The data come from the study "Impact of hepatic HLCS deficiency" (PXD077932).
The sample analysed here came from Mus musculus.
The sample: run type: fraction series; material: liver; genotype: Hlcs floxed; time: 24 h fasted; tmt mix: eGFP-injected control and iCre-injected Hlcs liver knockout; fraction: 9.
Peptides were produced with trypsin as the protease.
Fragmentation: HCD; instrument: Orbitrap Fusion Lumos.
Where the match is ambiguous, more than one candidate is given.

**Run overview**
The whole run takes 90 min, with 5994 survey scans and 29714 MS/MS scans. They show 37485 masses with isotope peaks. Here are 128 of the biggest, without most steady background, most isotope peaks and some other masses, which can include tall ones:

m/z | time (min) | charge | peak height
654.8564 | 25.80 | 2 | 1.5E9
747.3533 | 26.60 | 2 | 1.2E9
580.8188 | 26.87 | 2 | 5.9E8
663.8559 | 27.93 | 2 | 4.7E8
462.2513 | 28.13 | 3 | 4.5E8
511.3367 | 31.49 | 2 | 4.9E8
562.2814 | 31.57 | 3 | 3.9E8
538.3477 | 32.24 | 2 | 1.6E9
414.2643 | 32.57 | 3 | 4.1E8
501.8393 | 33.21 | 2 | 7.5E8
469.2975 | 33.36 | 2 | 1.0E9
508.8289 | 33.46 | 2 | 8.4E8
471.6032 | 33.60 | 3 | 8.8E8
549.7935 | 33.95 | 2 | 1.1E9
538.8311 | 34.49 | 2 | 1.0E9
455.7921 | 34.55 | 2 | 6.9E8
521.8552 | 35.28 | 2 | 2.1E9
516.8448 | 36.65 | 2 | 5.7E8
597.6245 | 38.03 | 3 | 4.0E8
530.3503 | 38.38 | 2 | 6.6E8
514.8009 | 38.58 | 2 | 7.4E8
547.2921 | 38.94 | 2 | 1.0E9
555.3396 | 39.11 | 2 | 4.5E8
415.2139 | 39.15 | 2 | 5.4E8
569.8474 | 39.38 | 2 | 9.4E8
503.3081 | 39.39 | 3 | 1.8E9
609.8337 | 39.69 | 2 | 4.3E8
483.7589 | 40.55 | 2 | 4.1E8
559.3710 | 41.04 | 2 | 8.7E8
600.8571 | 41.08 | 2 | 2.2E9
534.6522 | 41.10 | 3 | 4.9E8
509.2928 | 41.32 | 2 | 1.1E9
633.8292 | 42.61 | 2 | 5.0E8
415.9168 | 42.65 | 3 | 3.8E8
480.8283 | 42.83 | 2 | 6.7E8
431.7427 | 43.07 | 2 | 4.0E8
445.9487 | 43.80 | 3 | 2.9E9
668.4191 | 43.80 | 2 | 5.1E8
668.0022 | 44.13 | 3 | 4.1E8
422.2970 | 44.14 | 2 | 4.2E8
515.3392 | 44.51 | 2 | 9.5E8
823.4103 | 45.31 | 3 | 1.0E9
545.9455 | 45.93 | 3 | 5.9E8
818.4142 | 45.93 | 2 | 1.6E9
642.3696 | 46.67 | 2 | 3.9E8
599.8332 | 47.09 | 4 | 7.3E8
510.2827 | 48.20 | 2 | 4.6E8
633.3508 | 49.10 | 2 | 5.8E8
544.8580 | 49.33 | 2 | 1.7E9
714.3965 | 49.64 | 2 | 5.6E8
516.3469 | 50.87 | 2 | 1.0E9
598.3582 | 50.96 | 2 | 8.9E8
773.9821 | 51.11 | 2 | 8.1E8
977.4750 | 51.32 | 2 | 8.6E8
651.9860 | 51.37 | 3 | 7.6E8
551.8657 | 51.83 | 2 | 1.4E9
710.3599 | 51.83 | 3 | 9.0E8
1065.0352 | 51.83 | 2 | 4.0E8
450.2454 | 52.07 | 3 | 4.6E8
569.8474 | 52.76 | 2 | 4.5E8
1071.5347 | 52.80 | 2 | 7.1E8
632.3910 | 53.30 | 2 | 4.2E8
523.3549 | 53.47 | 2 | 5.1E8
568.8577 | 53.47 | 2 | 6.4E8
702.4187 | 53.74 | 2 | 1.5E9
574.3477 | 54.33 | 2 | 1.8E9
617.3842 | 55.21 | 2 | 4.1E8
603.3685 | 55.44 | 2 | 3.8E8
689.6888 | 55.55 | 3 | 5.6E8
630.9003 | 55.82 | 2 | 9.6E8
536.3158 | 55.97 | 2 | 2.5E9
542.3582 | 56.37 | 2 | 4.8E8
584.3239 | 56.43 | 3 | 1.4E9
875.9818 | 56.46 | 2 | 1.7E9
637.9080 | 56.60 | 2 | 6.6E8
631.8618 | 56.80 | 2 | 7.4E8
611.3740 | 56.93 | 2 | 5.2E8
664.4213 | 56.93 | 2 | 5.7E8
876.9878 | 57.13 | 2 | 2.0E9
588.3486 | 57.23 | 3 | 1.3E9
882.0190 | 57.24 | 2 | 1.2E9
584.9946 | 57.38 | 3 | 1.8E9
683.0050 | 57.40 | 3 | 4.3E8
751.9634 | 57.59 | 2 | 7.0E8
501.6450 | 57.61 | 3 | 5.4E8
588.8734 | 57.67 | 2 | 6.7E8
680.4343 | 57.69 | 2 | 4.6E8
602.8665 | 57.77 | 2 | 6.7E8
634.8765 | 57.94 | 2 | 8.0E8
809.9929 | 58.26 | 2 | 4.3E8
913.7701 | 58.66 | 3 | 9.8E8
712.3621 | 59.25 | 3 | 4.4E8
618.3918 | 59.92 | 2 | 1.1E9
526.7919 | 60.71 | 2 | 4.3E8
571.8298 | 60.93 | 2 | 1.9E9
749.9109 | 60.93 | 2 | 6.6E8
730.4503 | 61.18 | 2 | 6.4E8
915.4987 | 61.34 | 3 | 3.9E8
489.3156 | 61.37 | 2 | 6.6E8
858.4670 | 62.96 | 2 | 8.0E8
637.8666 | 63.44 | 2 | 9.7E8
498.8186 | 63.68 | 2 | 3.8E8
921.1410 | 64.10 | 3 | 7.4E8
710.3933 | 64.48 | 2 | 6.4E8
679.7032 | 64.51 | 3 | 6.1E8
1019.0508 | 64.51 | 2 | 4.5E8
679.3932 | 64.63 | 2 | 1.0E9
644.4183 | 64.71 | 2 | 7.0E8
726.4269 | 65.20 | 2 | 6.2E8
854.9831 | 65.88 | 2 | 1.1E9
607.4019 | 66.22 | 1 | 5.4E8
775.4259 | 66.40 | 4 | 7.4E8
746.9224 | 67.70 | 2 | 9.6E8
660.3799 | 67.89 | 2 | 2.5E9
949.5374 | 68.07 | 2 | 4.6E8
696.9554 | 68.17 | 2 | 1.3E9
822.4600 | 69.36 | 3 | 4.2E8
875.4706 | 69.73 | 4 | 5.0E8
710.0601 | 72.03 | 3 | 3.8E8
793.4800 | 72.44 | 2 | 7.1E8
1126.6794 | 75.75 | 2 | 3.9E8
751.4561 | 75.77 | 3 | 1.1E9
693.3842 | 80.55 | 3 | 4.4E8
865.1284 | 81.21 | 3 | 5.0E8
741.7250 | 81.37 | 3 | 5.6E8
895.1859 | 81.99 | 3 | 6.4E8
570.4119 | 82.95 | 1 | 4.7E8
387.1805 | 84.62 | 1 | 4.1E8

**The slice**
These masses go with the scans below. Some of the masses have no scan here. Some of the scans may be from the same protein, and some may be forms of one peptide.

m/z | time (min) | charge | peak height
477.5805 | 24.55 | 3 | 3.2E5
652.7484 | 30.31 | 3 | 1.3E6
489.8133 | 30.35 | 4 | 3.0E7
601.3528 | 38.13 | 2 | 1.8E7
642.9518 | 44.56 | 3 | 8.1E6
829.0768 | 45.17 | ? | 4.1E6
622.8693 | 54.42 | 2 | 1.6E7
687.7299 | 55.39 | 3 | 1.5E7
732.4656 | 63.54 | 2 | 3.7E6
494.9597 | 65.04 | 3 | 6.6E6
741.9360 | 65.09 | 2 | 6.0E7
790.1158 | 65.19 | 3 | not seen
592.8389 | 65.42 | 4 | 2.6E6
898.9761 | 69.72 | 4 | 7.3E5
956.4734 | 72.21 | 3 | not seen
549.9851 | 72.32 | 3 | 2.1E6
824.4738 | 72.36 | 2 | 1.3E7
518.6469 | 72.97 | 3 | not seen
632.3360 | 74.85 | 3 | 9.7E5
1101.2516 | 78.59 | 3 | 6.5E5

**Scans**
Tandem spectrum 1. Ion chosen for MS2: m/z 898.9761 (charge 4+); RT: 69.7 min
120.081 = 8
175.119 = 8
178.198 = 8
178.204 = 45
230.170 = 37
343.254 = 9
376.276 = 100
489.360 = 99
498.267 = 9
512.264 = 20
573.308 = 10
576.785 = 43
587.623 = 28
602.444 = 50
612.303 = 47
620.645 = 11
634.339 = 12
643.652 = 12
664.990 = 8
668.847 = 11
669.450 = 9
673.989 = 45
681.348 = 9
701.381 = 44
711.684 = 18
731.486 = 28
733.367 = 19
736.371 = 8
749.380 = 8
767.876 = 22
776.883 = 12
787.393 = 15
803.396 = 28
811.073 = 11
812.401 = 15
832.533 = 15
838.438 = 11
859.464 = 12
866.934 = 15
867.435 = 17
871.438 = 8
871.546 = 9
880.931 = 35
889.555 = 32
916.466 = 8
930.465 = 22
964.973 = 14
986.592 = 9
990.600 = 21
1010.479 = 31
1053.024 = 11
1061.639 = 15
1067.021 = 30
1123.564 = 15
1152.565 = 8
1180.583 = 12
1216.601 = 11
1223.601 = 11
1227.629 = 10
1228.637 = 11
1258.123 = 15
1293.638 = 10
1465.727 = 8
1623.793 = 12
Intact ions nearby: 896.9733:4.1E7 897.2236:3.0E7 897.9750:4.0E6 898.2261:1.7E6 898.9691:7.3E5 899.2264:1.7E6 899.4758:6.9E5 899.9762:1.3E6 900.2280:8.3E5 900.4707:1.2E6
Peak assignments:
- y1, 376.276
- y2, 489.360
- y3, 602.444
- y4, 731.486
- y5, 832.533
- y6, 889.555
- y7, 990.600
- y8, 1061.639
- b1, 343.254
- b4, 701.381
- b5, 838.438
- b7++, 512.264
- b8, 1152.565
- b8++, 576.785
- b9, 1223.601
- b9++, 612.303
- b10++, 668.847
- b11, 1465.727
- b11++, 733.367
- b12++, 776.883
- b13, 1623.793
- b13++, 812.401
- b14++, 880.931
- b14+++, 587.623
- b15++, 930.465
- b15+++, 620.645
- b16++, 1010.479
- b16+++, 673.989
- b17++, 1067.021
- b17+++, 711.684
- b18++, 1123.564
- b18+++, 749.380
- b19++, 1180.583
- b19+++, 787.393
- b20+++, 811.073
- y6-H2O, 871.546
- b12-H2O++, 767.876
- b13-H2O++, 803.396
- b21-NH3++, 1258.123
- b22-NH3++, 1293.638
- intact tag, 230.170
Ranking:
  (tmt)-LWGDHGQEALESAHVC(cam)LINATATGTEILK(tmt) (confidence 0.99)

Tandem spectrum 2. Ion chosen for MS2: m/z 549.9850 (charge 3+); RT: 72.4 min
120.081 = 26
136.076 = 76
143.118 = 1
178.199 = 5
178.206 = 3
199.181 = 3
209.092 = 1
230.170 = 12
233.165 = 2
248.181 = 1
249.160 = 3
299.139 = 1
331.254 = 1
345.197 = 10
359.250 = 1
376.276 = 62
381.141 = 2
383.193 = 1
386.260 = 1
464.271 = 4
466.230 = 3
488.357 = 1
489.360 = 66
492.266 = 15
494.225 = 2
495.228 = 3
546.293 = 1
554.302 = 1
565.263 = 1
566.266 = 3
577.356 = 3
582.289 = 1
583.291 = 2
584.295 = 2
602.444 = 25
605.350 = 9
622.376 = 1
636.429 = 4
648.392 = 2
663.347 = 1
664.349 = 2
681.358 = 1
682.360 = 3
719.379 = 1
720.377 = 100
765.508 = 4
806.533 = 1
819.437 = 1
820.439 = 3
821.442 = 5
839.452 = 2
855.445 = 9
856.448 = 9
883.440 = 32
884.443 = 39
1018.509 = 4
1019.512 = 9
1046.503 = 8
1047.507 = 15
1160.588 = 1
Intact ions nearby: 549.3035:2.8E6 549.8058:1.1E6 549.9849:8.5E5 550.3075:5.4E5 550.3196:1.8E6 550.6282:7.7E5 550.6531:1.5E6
Peak assignments:
- y1, 376.276
- y2, 489.360
- y3, 602.444
- y4, 765.508
- b1, 345.197
- b2, 492.266
- b3, 605.350
- b4, 720.377
- b5, 883.440
- b6, 1046.503
- y1-NH3, 359.250
- a2, 464.271
- a3, 577.356
- a5, 855.445
- a6, 1018.509
- imm. F, 120.081
- imm. Y, 136.076
- intact tag, 230.170
- a5 M+1, 856.448
Ranking:
  (tmt)-DFIDYYLIK(tmt) (confidence 0.99)

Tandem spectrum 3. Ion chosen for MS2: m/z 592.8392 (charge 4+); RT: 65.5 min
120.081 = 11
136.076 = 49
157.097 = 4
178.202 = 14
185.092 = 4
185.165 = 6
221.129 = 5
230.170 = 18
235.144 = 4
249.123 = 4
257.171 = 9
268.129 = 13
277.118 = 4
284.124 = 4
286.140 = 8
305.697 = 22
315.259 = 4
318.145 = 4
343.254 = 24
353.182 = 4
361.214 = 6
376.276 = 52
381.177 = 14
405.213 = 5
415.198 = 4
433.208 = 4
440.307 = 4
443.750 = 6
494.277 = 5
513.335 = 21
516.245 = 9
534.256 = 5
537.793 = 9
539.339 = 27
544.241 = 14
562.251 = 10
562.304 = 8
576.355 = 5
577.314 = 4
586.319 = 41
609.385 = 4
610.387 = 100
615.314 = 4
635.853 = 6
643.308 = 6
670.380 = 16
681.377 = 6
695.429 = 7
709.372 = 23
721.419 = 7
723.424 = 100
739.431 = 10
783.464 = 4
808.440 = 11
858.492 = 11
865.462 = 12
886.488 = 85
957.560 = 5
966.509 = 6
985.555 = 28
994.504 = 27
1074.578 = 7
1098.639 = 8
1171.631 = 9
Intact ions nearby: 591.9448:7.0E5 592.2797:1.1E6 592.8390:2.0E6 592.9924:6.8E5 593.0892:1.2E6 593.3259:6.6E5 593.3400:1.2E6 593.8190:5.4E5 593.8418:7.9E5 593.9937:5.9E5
Peak assignments:
- y1, 376.276
- y2, 513.335
- y2++, 257.171
- y3, 610.387
- y3++, 305.697
- y4, 739.431
- y5++, 443.750
- y6++, 494.277
- y7, 1074.578
- y7++, 537.793
- y8, 1171.631
- y8++, 586.319
- y9++, 635.853
- b1, 343.254
- b2, 440.307
- b5, 723.424
- b6, 886.488
- b7, 985.555
- b8, 1098.639
- y4-H2O, 721.419
- y4-H2O++, 361.214
- y8-H2O++, 577.314
- a1, 315.259
- a5, 695.429
- a6, 858.492
- a7, 957.560
- int(PS-CO), 157.097
- int(PS), 185.092
- int(TF-CO), 221.129
- int(TF), 249.123
- int(PST-H2O), 268.129
- int(FE), 277.118
- int(PGE), 284.124
- int(PST), 286.140
- int(PPGE), 381.177
- int(PSTF), 433.208
- int(PPGEY), 544.241
- int(PSTFE), 562.251
- int(PPGEYV), 643.308
- imm. F, 120.081
- imm. Y, 136.076
- intact tag, 230.170
Ranking:
  (tmt)-LPPGEYVLVPSTFEPHK(tmt) (confidence 0.99)

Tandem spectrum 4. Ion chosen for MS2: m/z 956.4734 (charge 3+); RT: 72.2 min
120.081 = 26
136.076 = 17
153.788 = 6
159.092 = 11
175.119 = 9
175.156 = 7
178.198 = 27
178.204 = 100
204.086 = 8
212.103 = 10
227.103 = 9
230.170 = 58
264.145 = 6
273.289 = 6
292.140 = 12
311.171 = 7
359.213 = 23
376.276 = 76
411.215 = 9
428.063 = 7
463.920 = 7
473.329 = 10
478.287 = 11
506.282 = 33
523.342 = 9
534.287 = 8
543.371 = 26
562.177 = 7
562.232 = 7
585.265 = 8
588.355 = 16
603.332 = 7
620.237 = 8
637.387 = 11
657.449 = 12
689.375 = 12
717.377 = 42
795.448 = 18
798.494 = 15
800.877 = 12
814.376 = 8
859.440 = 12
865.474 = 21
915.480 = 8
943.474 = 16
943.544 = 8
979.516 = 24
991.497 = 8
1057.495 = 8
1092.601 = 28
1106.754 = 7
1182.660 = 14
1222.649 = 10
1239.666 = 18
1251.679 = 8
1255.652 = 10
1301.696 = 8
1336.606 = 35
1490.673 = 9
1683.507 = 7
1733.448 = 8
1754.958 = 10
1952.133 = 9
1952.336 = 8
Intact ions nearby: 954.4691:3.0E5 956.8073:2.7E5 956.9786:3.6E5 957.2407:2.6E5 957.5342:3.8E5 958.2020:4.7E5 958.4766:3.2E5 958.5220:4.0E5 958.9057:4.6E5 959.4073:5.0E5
Peak assignments:
- y1, 376.276
- y2, 523.342
- y3, 637.387
- y6, 865.474
- y7, 979.516
- y8, 1092.601
- y9, 1239.666
- b1, 359.213
- b2, 506.282
- b3, 603.332
- b4, 717.377
- b6, 943.474
- b9, 1336.606
- b11, 1490.673
- b12++, 814.376
- y9-NH3, 1222.649
- b7-NH3, 1057.495
- a2, 478.287
- a6, 915.480
- int(PN), 212.103
- int(PE), 227.103
- int(PGH), 292.140
- int(PEMFD), 620.237
- imm. F, 120.081
- intact tag, 230.170
Ranking:
  (tmt)-EFPNPEMFDPGHFLNGNGNFK(tmt) picked at isotope +1 (confidence 0.99)

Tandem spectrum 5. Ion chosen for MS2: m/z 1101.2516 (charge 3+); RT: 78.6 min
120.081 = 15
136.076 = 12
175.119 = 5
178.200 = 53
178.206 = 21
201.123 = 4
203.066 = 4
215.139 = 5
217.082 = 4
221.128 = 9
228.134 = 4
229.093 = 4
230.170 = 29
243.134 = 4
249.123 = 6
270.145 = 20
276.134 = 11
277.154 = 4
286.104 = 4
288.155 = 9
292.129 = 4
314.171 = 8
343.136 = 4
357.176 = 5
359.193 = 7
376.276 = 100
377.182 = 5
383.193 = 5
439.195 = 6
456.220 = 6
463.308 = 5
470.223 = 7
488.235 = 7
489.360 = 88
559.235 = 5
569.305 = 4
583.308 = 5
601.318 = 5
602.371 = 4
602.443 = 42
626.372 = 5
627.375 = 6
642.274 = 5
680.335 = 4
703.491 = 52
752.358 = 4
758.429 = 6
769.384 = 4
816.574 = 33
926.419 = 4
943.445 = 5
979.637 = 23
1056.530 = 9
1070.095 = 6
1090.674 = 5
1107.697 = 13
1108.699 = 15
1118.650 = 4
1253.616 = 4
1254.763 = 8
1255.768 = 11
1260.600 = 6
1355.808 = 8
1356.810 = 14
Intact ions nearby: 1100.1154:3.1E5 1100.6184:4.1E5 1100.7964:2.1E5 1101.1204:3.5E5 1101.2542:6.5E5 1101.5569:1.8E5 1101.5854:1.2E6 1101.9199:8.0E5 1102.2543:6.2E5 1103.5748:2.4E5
Peak assignments:
- y1, 376.276
- y2, 489.360
- y3, 602.443
- y4, 703.491
- y5, 816.574
- y6, 979.637
- y7, 1107.697
- y8, 1254.763
- y9, 1355.808
- b3, 288.155
- b4, 359.193
- b5, 488.235
- b6, 601.318
- b9, 943.445
- b10, 1056.530
- y7-NH3, 1090.674
- b3-H2O, 270.145
- b5-H2O, 470.223
- b6-H2O, 583.308
- b9-NH3, 926.419
- b12-H2O, 1253.616
- int(SI), 201.123
- int(SD), 203.066
- int(LT), 215.139
- int(DT), 217.082
- int(TF-CO), 221.128
- int(LN), 228.134
- int(NN), 229.093
- int(EL), 243.134
- int(TF), 249.123
- int(FQ), 276.134
- int(YL), 277.154
- int(QY), 292.129
- int(IAE), 314.171
- int(NNN), 343.136
- int(ELN), 357.176
- int(TFQ), 377.182
- int(FQY), 439.195
- int(LNNN), 456.220
- imm. F, 120.081
- imm. Y, 136.076
- intact tag, 230.170
- y7 M+1, 1108.699
- y8 M+1, 1255.768
Ranking:
  SSIAELNNNIQSVSDTSSVTFQYLTLLK(tmt) (confidence 0.99)

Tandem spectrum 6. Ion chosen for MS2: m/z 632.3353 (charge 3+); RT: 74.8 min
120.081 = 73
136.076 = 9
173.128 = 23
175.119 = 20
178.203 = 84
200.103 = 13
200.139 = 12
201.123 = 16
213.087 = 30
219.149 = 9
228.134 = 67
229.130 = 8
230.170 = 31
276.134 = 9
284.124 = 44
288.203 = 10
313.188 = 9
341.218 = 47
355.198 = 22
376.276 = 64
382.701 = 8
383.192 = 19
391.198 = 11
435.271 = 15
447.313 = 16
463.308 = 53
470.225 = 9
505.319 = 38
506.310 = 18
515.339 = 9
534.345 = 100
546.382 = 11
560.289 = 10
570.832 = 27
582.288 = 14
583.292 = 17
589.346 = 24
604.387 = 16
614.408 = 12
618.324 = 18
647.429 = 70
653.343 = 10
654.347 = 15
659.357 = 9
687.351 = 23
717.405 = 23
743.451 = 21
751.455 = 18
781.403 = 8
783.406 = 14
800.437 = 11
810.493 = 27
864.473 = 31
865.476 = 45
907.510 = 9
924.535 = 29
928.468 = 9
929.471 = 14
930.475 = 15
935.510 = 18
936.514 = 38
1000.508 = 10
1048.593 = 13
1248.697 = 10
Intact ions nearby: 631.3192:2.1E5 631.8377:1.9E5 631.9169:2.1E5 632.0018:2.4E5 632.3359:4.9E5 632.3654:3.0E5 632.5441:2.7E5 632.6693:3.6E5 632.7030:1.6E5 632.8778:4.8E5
Peak assignments: no assignments
Ranking: no confident match

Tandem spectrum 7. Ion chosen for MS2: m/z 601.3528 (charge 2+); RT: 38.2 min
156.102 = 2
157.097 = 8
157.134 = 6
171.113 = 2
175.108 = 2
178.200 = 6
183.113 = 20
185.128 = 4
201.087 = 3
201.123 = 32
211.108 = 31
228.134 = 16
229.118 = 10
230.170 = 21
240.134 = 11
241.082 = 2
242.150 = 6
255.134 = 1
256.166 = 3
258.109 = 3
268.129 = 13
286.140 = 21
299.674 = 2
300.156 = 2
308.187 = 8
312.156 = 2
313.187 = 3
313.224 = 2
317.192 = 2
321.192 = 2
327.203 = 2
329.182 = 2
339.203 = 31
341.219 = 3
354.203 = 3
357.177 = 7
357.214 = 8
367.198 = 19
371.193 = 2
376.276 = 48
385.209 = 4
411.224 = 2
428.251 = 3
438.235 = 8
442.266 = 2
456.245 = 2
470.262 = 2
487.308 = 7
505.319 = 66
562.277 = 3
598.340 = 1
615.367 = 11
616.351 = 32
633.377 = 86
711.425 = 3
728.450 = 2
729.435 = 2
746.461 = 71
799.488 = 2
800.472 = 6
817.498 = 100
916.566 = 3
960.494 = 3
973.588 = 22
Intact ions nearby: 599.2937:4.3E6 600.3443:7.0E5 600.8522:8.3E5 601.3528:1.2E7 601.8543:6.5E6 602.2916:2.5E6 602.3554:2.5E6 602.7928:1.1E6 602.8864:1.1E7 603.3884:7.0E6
Peak assignments:
- y1, 376.276
- y2, 505.319
- y3, 633.377
- y4, 746.461
- y5, 817.498
- y6, 916.566
- y7, 973.588
- b2, 229.118
- b3, 286.140
- b4, 385.209
- b5, 456.245
- y2-H2O, 487.308
- y3-H2O, 615.367
- y3-NH3, 616.351
- y4-H2O, 728.450
- y4-NH3, 729.435
- y5-H2O, 799.488
- y5-NH3, 800.472
- b2-H2O, 211.108
- b3-H2O, 268.129
- b4-H2O, 367.198
- b5-H2O, 438.235
- a2, 201.123
- a4, 357.214
- a5, 428.251
- int(VG), 157.097
- int(AL-CO), 157.134
- int(VA), 171.113
- int(AL), 185.128
- int(GVA), 228.134
- int(LQ), 242.150
- int(VGV), 256.166
- int(QE), 258.109
- int(ALQ), 313.187
- int(VGVA), 327.203
- int(GVAL), 341.219
- int(LQE), 371.193
- intact tag, 230.170
Ranking:
  EVGVALQEK(tmt) (confidence 0.99)

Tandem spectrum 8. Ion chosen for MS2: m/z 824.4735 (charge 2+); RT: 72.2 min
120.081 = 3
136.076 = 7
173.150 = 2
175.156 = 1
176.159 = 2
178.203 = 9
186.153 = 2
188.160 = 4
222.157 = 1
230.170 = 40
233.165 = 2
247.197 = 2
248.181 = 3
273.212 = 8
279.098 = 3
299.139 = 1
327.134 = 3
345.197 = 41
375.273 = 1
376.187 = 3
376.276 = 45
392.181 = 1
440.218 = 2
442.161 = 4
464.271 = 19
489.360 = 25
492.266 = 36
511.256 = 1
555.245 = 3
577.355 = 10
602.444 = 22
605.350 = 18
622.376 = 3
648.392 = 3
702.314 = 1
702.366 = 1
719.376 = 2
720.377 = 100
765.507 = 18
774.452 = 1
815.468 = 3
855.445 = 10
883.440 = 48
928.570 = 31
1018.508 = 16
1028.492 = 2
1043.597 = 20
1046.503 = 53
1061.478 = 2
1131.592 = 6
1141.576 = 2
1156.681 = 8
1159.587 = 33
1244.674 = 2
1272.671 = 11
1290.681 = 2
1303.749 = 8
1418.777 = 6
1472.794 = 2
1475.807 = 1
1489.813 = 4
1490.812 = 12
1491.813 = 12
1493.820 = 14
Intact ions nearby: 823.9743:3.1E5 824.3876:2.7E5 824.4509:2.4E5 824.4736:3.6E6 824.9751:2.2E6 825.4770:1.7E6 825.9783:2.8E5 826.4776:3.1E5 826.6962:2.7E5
The same neutral mass as scan 2, at another charge and at about the same time. Shared peaks include scan 2's b3, b4, b5, b6, y1, y2, y3 and y4.
Peak assignments:
- y1, 376.276
- y2, 489.360
- y3, 602.444
- y4, 765.507
- y5, 928.570
- y6, 1043.597
- y7, 1156.681
- y8, 1303.749
- b1, 345.197
- b2, 492.266
- b3, 605.350
- b4, 720.377
- b5, 883.440
- b6, 1046.503
- b7, 1159.587
- b8, 1272.671
- b4-H2O, 702.366
- b6-H2O, 1028.492
- b7-H2O, 1141.576
- a2, 464.271
- a3, 577.355
- a5, 855.445
- a6, 1018.508
- a7, 1131.592
- a8, 1244.674
- p-H2O++, 815.468
- int(DY), 279.098
- int(YY-CO), 299.139
- int(YY), 327.134
- int(FID), 376.187
- int(IDY), 392.181
- int(YYL), 440.218
- int(DYY), 442.161
- int(IDYY), 555.245
- imm. F, 120.081
- imm. Y, 136.076
- intact tag, 230.170
Ranking:
  (tmt)-DFIDYYLIK(tmt) (confidence 0.99)

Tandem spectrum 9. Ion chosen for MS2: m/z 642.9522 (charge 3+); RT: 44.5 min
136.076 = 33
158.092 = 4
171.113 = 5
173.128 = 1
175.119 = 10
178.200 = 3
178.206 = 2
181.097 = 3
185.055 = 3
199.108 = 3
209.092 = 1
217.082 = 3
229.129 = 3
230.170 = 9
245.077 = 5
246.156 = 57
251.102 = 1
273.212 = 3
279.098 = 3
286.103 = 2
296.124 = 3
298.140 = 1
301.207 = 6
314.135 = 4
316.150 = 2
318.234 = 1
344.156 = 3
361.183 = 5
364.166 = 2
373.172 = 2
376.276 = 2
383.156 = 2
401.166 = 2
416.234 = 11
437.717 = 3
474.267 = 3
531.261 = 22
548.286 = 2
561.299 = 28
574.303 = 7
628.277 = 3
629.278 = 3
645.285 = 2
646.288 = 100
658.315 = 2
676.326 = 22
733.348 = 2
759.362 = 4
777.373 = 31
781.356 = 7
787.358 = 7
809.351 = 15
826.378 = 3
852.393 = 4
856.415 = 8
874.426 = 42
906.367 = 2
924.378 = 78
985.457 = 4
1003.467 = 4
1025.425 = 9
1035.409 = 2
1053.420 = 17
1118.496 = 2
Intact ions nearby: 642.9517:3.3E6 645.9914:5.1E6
Peak assignments:
- y1, 175.119
- y2, 246.156
- y3, 361.183
- y3++, 181.097
- y4, 474.267
- y5, 561.299
- y6, 676.326
- y7, 777.373
- y8, 874.426
- y8++, 437.717
- y9, 1003.467
- y10, 1118.496
- b1, 301.207
- b2, 416.234
- b3, 531.261
- b4, 646.288
- b5, 809.351
- b6, 924.378
- b7, 1053.420
- y1-NH3, 158.092
- y2-NH3, 229.129
- y3-NH3, 344.156
- y6-H2O, 658.315
- y7-H2O, 759.362
- y8-H2O, 856.415
- y9-H2O, 985.457
- b4-H2O, 628.277
- b6-H2O, 906.367
- b7-H2O, 1035.409
- a1, 273.212
- a5, 781.356
- a7, 1025.425
- int(PT-CO), 171.113
- int(PT), 199.108
- int(TD), 217.082
- int(DE), 245.077
- int(DY-CO), 251.102
- int(DY), 279.098
- int(PTD-H2O), 296.124
- int(DSL-H2O), 298.140
- int(PTD), 314.135
- int(DSL), 316.150
- int(PTDS), 401.166
- int(PTDSLD), 629.278
- imm. Y, 136.076
- intact tag, 230.170
Ranking:
  (tmt)-ADDDYDEPTDSLDAR (confidence 0.99)

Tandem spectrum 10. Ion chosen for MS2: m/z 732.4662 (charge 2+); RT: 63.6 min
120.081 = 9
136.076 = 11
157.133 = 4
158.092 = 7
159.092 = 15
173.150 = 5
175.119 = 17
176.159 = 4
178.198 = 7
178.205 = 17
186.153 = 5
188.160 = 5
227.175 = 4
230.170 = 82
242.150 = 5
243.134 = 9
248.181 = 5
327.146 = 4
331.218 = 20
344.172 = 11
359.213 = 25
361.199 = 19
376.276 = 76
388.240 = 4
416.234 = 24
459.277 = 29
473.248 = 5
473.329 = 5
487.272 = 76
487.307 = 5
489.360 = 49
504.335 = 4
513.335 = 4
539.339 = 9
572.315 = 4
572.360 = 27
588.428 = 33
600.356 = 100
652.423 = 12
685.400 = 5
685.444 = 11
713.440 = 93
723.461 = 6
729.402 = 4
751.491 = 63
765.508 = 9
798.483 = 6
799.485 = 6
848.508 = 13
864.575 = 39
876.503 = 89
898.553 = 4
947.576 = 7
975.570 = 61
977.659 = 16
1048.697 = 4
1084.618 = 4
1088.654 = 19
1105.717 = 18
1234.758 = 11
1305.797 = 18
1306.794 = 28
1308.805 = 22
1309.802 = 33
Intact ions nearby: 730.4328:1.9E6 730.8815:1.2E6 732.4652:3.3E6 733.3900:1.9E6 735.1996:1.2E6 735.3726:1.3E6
Peak assignments:
- y1, 376.276
- y2, 489.360
- y3, 588.428
- y4, 751.491
- y5, 864.575
- y6, 977.659
- y7, 1048.697
- y8, 1105.717
- b1, 359.213
- b2, 416.234
- b3, 487.272
- b4, 600.356
- b5, 713.440
- b6, 876.503
- b7, 975.570
- b8, 1088.654
- a1, 331.218
- a2, 388.240
- a3, 459.277
- a4, 572.360
- a5, 685.444
- a6, 848.508
- a7, 947.576
- p-H2O++, 723.461
- int(II), 227.175
- int(GAI), 242.150
- imm. Y, 136.076
- intact tag, 230.170
Ranking:
  (tmt)-EGAIIYVIK(tmt) (confidence 0.99)

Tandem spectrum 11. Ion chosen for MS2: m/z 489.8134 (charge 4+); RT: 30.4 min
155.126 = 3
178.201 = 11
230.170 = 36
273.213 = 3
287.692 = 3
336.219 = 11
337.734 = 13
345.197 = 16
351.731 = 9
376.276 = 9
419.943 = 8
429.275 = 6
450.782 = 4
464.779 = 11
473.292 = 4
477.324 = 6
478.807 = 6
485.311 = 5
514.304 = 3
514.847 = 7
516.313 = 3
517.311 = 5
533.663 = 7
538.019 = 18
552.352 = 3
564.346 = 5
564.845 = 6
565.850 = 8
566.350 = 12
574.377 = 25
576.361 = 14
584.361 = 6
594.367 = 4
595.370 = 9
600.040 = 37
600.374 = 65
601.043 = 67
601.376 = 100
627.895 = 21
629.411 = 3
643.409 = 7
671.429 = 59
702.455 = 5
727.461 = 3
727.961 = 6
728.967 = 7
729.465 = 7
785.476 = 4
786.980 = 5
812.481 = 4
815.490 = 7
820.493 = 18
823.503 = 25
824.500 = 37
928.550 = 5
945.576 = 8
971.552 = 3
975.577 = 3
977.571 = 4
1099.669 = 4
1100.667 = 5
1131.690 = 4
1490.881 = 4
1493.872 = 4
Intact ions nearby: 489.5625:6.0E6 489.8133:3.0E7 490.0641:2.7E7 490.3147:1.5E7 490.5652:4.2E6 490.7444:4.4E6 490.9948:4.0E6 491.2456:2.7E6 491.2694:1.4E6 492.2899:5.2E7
Peak assignments:
- y1, 376.276
- y2, 477.324
- y3, 574.377
- y3++, 287.692
- y4, 671.429
- y4++, 336.219
- y5++, 514.847
- y7++, 627.895
- y8+++, 538.019
- b1, 345.197
- b2, 702.455
- b2++, 351.731
- b4, 928.550
- b4++, 464.779
- b5++, 643.409
- b5+++, 429.275
- p-H2O++++, 485.311
- int(K(tmt)PE-H2O), 566.350
- int(K(tmt)PE), 584.361
- intact tag, 230.170
Ranking:
  (tmt)-DK(tmt)PEK(tmt)PPTK(tmt) (confidence 0.99)

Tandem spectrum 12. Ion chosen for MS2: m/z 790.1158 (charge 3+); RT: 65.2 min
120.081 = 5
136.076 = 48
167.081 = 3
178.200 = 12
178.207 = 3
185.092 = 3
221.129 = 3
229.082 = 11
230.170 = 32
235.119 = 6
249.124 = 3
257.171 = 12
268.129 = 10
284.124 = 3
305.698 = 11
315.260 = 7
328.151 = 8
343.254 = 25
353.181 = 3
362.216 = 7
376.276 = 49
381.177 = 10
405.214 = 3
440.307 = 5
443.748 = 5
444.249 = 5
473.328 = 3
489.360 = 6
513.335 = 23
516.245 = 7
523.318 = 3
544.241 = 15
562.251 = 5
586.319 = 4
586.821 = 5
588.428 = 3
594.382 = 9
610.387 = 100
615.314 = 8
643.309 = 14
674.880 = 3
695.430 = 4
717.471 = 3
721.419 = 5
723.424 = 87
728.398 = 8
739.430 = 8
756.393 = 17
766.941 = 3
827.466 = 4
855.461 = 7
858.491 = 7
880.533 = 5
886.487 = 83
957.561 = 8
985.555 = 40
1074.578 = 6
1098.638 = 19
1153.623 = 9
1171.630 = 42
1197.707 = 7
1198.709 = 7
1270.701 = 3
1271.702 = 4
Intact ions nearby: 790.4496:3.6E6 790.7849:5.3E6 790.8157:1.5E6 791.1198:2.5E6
The same neutral mass as scan 3, in a different charge state and at about the same time. Shared peaks include scan 3's y2++, y3, y3++, y4, y5++, y7, y8 and y8++.
Peak assignments:
- y1, 376.276
- y2, 513.335
- y2++, 257.171
- y3, 610.387
- y3++, 305.698
- y4, 739.430
- y5++, 443.748
- y7, 1074.578
- y8, 1171.630
- y8++, 586.319
- y9, 1270.701
- b1, 343.254
- b2, 440.307
- b4, 594.382
- b5, 723.424
- b6, 886.487
- b7, 985.555
- b8, 1098.638
- b9, 1197.707
- y4-H2O, 721.419
- y8-H2O, 1153.623
- a1, 315.260
- a5, 695.430
- a6, 858.491
- a7, 957.561
- int(PS-H2O), 167.081
- int(PS), 185.092
- int(TF-CO), 221.129
- int(PH), 235.119
- int(TF), 249.124
- int(PGE), 284.124
- int(PPGE), 381.177
- int(PPGEY), 544.241
- int(PSTFE), 562.251
- int(PPGEYV), 643.309
- imm. F, 120.081
- imm. Y, 136.076
- intact tag, 230.170
- y5++ M+1, 444.249
- y8++ M+1, 586.821
- b9 M+1, 1198.709
- y9 M+1, 1271.702
Ranking:
  (tmt)-LPPGEYVLVPSTFEPHK(tmt) (confidence 0.99)

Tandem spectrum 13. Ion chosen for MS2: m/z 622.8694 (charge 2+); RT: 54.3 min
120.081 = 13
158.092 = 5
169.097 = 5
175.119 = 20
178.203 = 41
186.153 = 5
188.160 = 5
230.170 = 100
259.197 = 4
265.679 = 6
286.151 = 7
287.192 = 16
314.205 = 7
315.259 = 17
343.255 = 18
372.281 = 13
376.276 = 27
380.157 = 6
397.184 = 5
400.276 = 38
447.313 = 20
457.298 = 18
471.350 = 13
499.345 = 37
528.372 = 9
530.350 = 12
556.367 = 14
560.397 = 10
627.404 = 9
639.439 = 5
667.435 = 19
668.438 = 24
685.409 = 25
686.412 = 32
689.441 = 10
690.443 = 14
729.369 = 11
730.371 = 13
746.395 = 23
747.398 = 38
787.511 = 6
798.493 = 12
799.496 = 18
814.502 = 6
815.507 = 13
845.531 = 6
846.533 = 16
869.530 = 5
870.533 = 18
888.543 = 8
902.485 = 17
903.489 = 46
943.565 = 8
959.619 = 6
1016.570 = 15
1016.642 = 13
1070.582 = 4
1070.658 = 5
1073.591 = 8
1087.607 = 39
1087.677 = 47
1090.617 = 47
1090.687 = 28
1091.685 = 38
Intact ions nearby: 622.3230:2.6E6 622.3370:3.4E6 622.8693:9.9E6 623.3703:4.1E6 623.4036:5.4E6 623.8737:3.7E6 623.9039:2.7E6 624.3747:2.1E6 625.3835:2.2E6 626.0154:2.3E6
Peak assignments:
- y1, 175.119
- y6, 746.395
- y8, 902.485
- b1, 343.255
- b2, 400.276
- b3, 499.345
- b5, 667.435
- b6, 814.502
- y1-NH3, 158.092
- y2-NH3, 286.151
- y6-NH3, 729.369
- a1, 315.259
- a2, 372.281
- a3, 471.350
- a5, 639.439
- imm. F, 120.081
- intact tag, 230.170
Ranking:
  (tmt)-IGVPAFQQR (confidence 0.99)
Likely interfering peptide: (tmt)-GLGVEIAK(tmt), 2+, precursor 622.90. Ions: y1 376.276, y2 447.313, b3 457.298, b4 556.367, y3 560.397, b5 685.409, y4 689.441, b6 798.493, y6 845.531, b7 869.530

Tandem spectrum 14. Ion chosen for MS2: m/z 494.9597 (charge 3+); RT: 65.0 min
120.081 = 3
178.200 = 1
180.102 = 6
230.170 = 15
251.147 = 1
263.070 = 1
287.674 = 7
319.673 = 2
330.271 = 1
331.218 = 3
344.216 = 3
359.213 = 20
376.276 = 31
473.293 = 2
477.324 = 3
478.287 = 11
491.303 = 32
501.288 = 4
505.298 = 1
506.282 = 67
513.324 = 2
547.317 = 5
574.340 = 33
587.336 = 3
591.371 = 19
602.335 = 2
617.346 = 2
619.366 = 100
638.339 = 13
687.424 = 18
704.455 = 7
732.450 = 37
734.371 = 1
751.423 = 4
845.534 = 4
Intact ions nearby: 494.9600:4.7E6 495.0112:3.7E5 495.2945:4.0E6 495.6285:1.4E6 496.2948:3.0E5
Peak assignments:
- y1, 376.276
- y2, 491.303
- y3, 638.339
- y3++, 319.673
- y4, 751.423
- b1, 359.213
- b2, 506.282
- b3, 619.366
- b4, 732.450
- b5, 845.534
- y2-H2O, 473.293
- y3-CH4SO, 574.340
- y3-CH4SO++, 287.674
- y4-CH4SO, 687.424
- a1, 331.218
- a2, 478.287
- a3, 591.371
- a4, 704.455
- int(M(ox)D), 263.070
- imm. F, 120.081
- intact tag, 230.170
Ranking:
  (tmt)-EFLILM(ox)DK(tmt) (confidence 0.99)

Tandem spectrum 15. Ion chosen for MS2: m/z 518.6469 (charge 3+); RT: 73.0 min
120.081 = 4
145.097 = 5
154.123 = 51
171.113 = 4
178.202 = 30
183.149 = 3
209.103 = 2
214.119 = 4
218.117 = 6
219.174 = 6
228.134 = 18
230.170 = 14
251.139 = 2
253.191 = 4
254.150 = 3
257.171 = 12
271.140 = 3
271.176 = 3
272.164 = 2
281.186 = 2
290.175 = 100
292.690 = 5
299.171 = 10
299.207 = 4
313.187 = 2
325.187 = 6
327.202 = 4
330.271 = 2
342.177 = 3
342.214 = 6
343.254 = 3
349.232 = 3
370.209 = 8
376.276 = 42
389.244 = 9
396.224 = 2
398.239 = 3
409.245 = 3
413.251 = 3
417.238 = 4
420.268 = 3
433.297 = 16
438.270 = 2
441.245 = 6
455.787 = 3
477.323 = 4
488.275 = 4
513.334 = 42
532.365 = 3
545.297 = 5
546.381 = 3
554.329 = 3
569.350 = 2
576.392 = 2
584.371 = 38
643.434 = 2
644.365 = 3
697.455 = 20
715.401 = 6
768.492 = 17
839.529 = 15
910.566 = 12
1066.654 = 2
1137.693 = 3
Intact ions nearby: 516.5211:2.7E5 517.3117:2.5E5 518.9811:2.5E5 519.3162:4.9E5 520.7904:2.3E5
Peak assignments: no assignments
Ranking: no reliable match

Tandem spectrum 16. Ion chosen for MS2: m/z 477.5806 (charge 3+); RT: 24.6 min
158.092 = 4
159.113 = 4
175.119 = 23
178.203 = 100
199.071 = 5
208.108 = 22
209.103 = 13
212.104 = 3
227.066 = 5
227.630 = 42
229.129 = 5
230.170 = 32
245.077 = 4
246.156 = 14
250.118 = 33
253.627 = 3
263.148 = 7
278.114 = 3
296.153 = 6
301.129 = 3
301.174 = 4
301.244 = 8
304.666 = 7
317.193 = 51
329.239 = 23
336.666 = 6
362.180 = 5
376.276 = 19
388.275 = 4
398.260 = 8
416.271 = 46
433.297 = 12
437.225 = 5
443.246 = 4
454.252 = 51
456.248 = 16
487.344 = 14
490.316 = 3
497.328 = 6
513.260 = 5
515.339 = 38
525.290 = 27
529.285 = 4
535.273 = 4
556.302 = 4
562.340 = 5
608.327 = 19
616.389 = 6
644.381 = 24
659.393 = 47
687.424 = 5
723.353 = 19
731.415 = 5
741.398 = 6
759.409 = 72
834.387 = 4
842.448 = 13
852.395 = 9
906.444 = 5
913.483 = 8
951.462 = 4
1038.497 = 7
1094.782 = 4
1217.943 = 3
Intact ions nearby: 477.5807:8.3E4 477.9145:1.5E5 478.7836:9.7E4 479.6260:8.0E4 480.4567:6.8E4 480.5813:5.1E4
Peak assignments:
- y1, 175.119
- y2, 246.156
- y3, 317.193
- y4, 454.252
- y4++, 227.630
- y5, 525.290
- y5++, 263.148
- y6++, 336.666
- b1, 329.239
- b2, 416.271
- b3, 515.339
- b4, 644.381
- b5, 759.409
- b6, 906.444
- y1-NH3, 158.092
- y2-NH3, 229.129
- y4-NH3, 437.225
- y6-CH4SO, 608.327
- y6-CH4SO++, 304.666
- y7-CH4SO, 723.353
- y8-CH4SO, 852.395
- y9-CH4SO, 951.462
- y10-CH4SO, 1038.497
- b2-H2O, 398.260
- b3-H2O, 497.328
- b5-H2O, 741.398
- b6-CH4SO, 842.448
- b7-CH4SO, 913.483
- a1, 301.244
- a2, 388.275
- a3, 487.344
- a4, 616.389
- a5, 731.415
- p-CH4SO+++, 456.248
- int(AH), 209.103
- int(ED-H2O), 227.066
- int(ED), 245.077
- intact tag, 230.170
Ranking:
  (tmt)-VSVEDM(ox)AHAAR (confidence 0.99)

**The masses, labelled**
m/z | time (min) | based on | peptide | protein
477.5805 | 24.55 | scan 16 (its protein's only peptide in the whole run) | (tmt)-VSVEDM(ox)AHAAR | Urgcp (rests on one peptide)
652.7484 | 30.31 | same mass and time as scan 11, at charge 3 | (tmt)-DK(tmt)PEK(tmt)PPTK(tmt) | Cast
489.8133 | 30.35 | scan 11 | (tmt)-DK(tmt)PEK(tmt)PPTK(tmt) | Cast
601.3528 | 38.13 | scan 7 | EVGVALQEK(tmt) | Akr1b1
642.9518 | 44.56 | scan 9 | (tmt)-ADDDYDEPTDSLDAR | Fgb
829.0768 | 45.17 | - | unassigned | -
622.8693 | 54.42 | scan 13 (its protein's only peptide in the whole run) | (tmt)-IGVPAFQQR | Isg15 (rests on one peptide)
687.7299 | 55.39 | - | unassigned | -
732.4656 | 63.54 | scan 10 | (tmt)-EGAIIYVIK(tmt) | Abi1 (or a close relative)
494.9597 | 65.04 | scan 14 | (tmt)-EFLILM(ox)DK(tmt) | Cyp2c29
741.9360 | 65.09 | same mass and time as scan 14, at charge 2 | (tmt)-EFLILM(ox)DK(tmt) | Cyp2c29
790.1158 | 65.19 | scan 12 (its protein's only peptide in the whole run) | (tmt)-LPPGEYVLVPSTFEPHK(tmt) | Capn2 (rests on one peptide)
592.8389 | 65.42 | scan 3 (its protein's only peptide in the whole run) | (tmt)-LPPGEYVLVPSTFEPHK(tmt) | Capn2 (rests on one peptide)
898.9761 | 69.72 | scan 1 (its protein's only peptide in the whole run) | (tmt)-LWGDHGQEALESAHVC(cam)LINATATGTEILK(tmt) | Nae1 (rests on one peptide)
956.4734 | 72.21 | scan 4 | (tmt)-EFPNPEMFDPGHFLNGNGNFK(tmt) picked at isotope +1 | Cyp2c29
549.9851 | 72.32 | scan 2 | (tmt)-DFIDYYLIK(tmt) | Cyp2c29 (or a close relative)
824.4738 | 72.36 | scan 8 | (tmt)-DFIDYYLIK(tmt) | Cyp2c29 (or a close relative)
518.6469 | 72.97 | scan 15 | unassigned | -
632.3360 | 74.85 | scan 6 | unassigned | -
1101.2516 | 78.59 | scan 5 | SSIAELNNNIQSVSDTSSVTFQYLTLLK(tmt) | Fgb

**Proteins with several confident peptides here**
- Scans 2, 4, 8 and 14: 3 peptides of Cytochrome P450 2C29 (Cyp2c29, Q64458). These scans cover residues 193-200, 262-270 and 400-420 of its 490 residues. 1 of the peptides could also come from a close relative.
- Scans 5 and 9: 2 peptides of Fibrinogen beta chain (Fgb, Q8K0E8). These scans cover residues 20-34 and 115-142 of its 481 residues.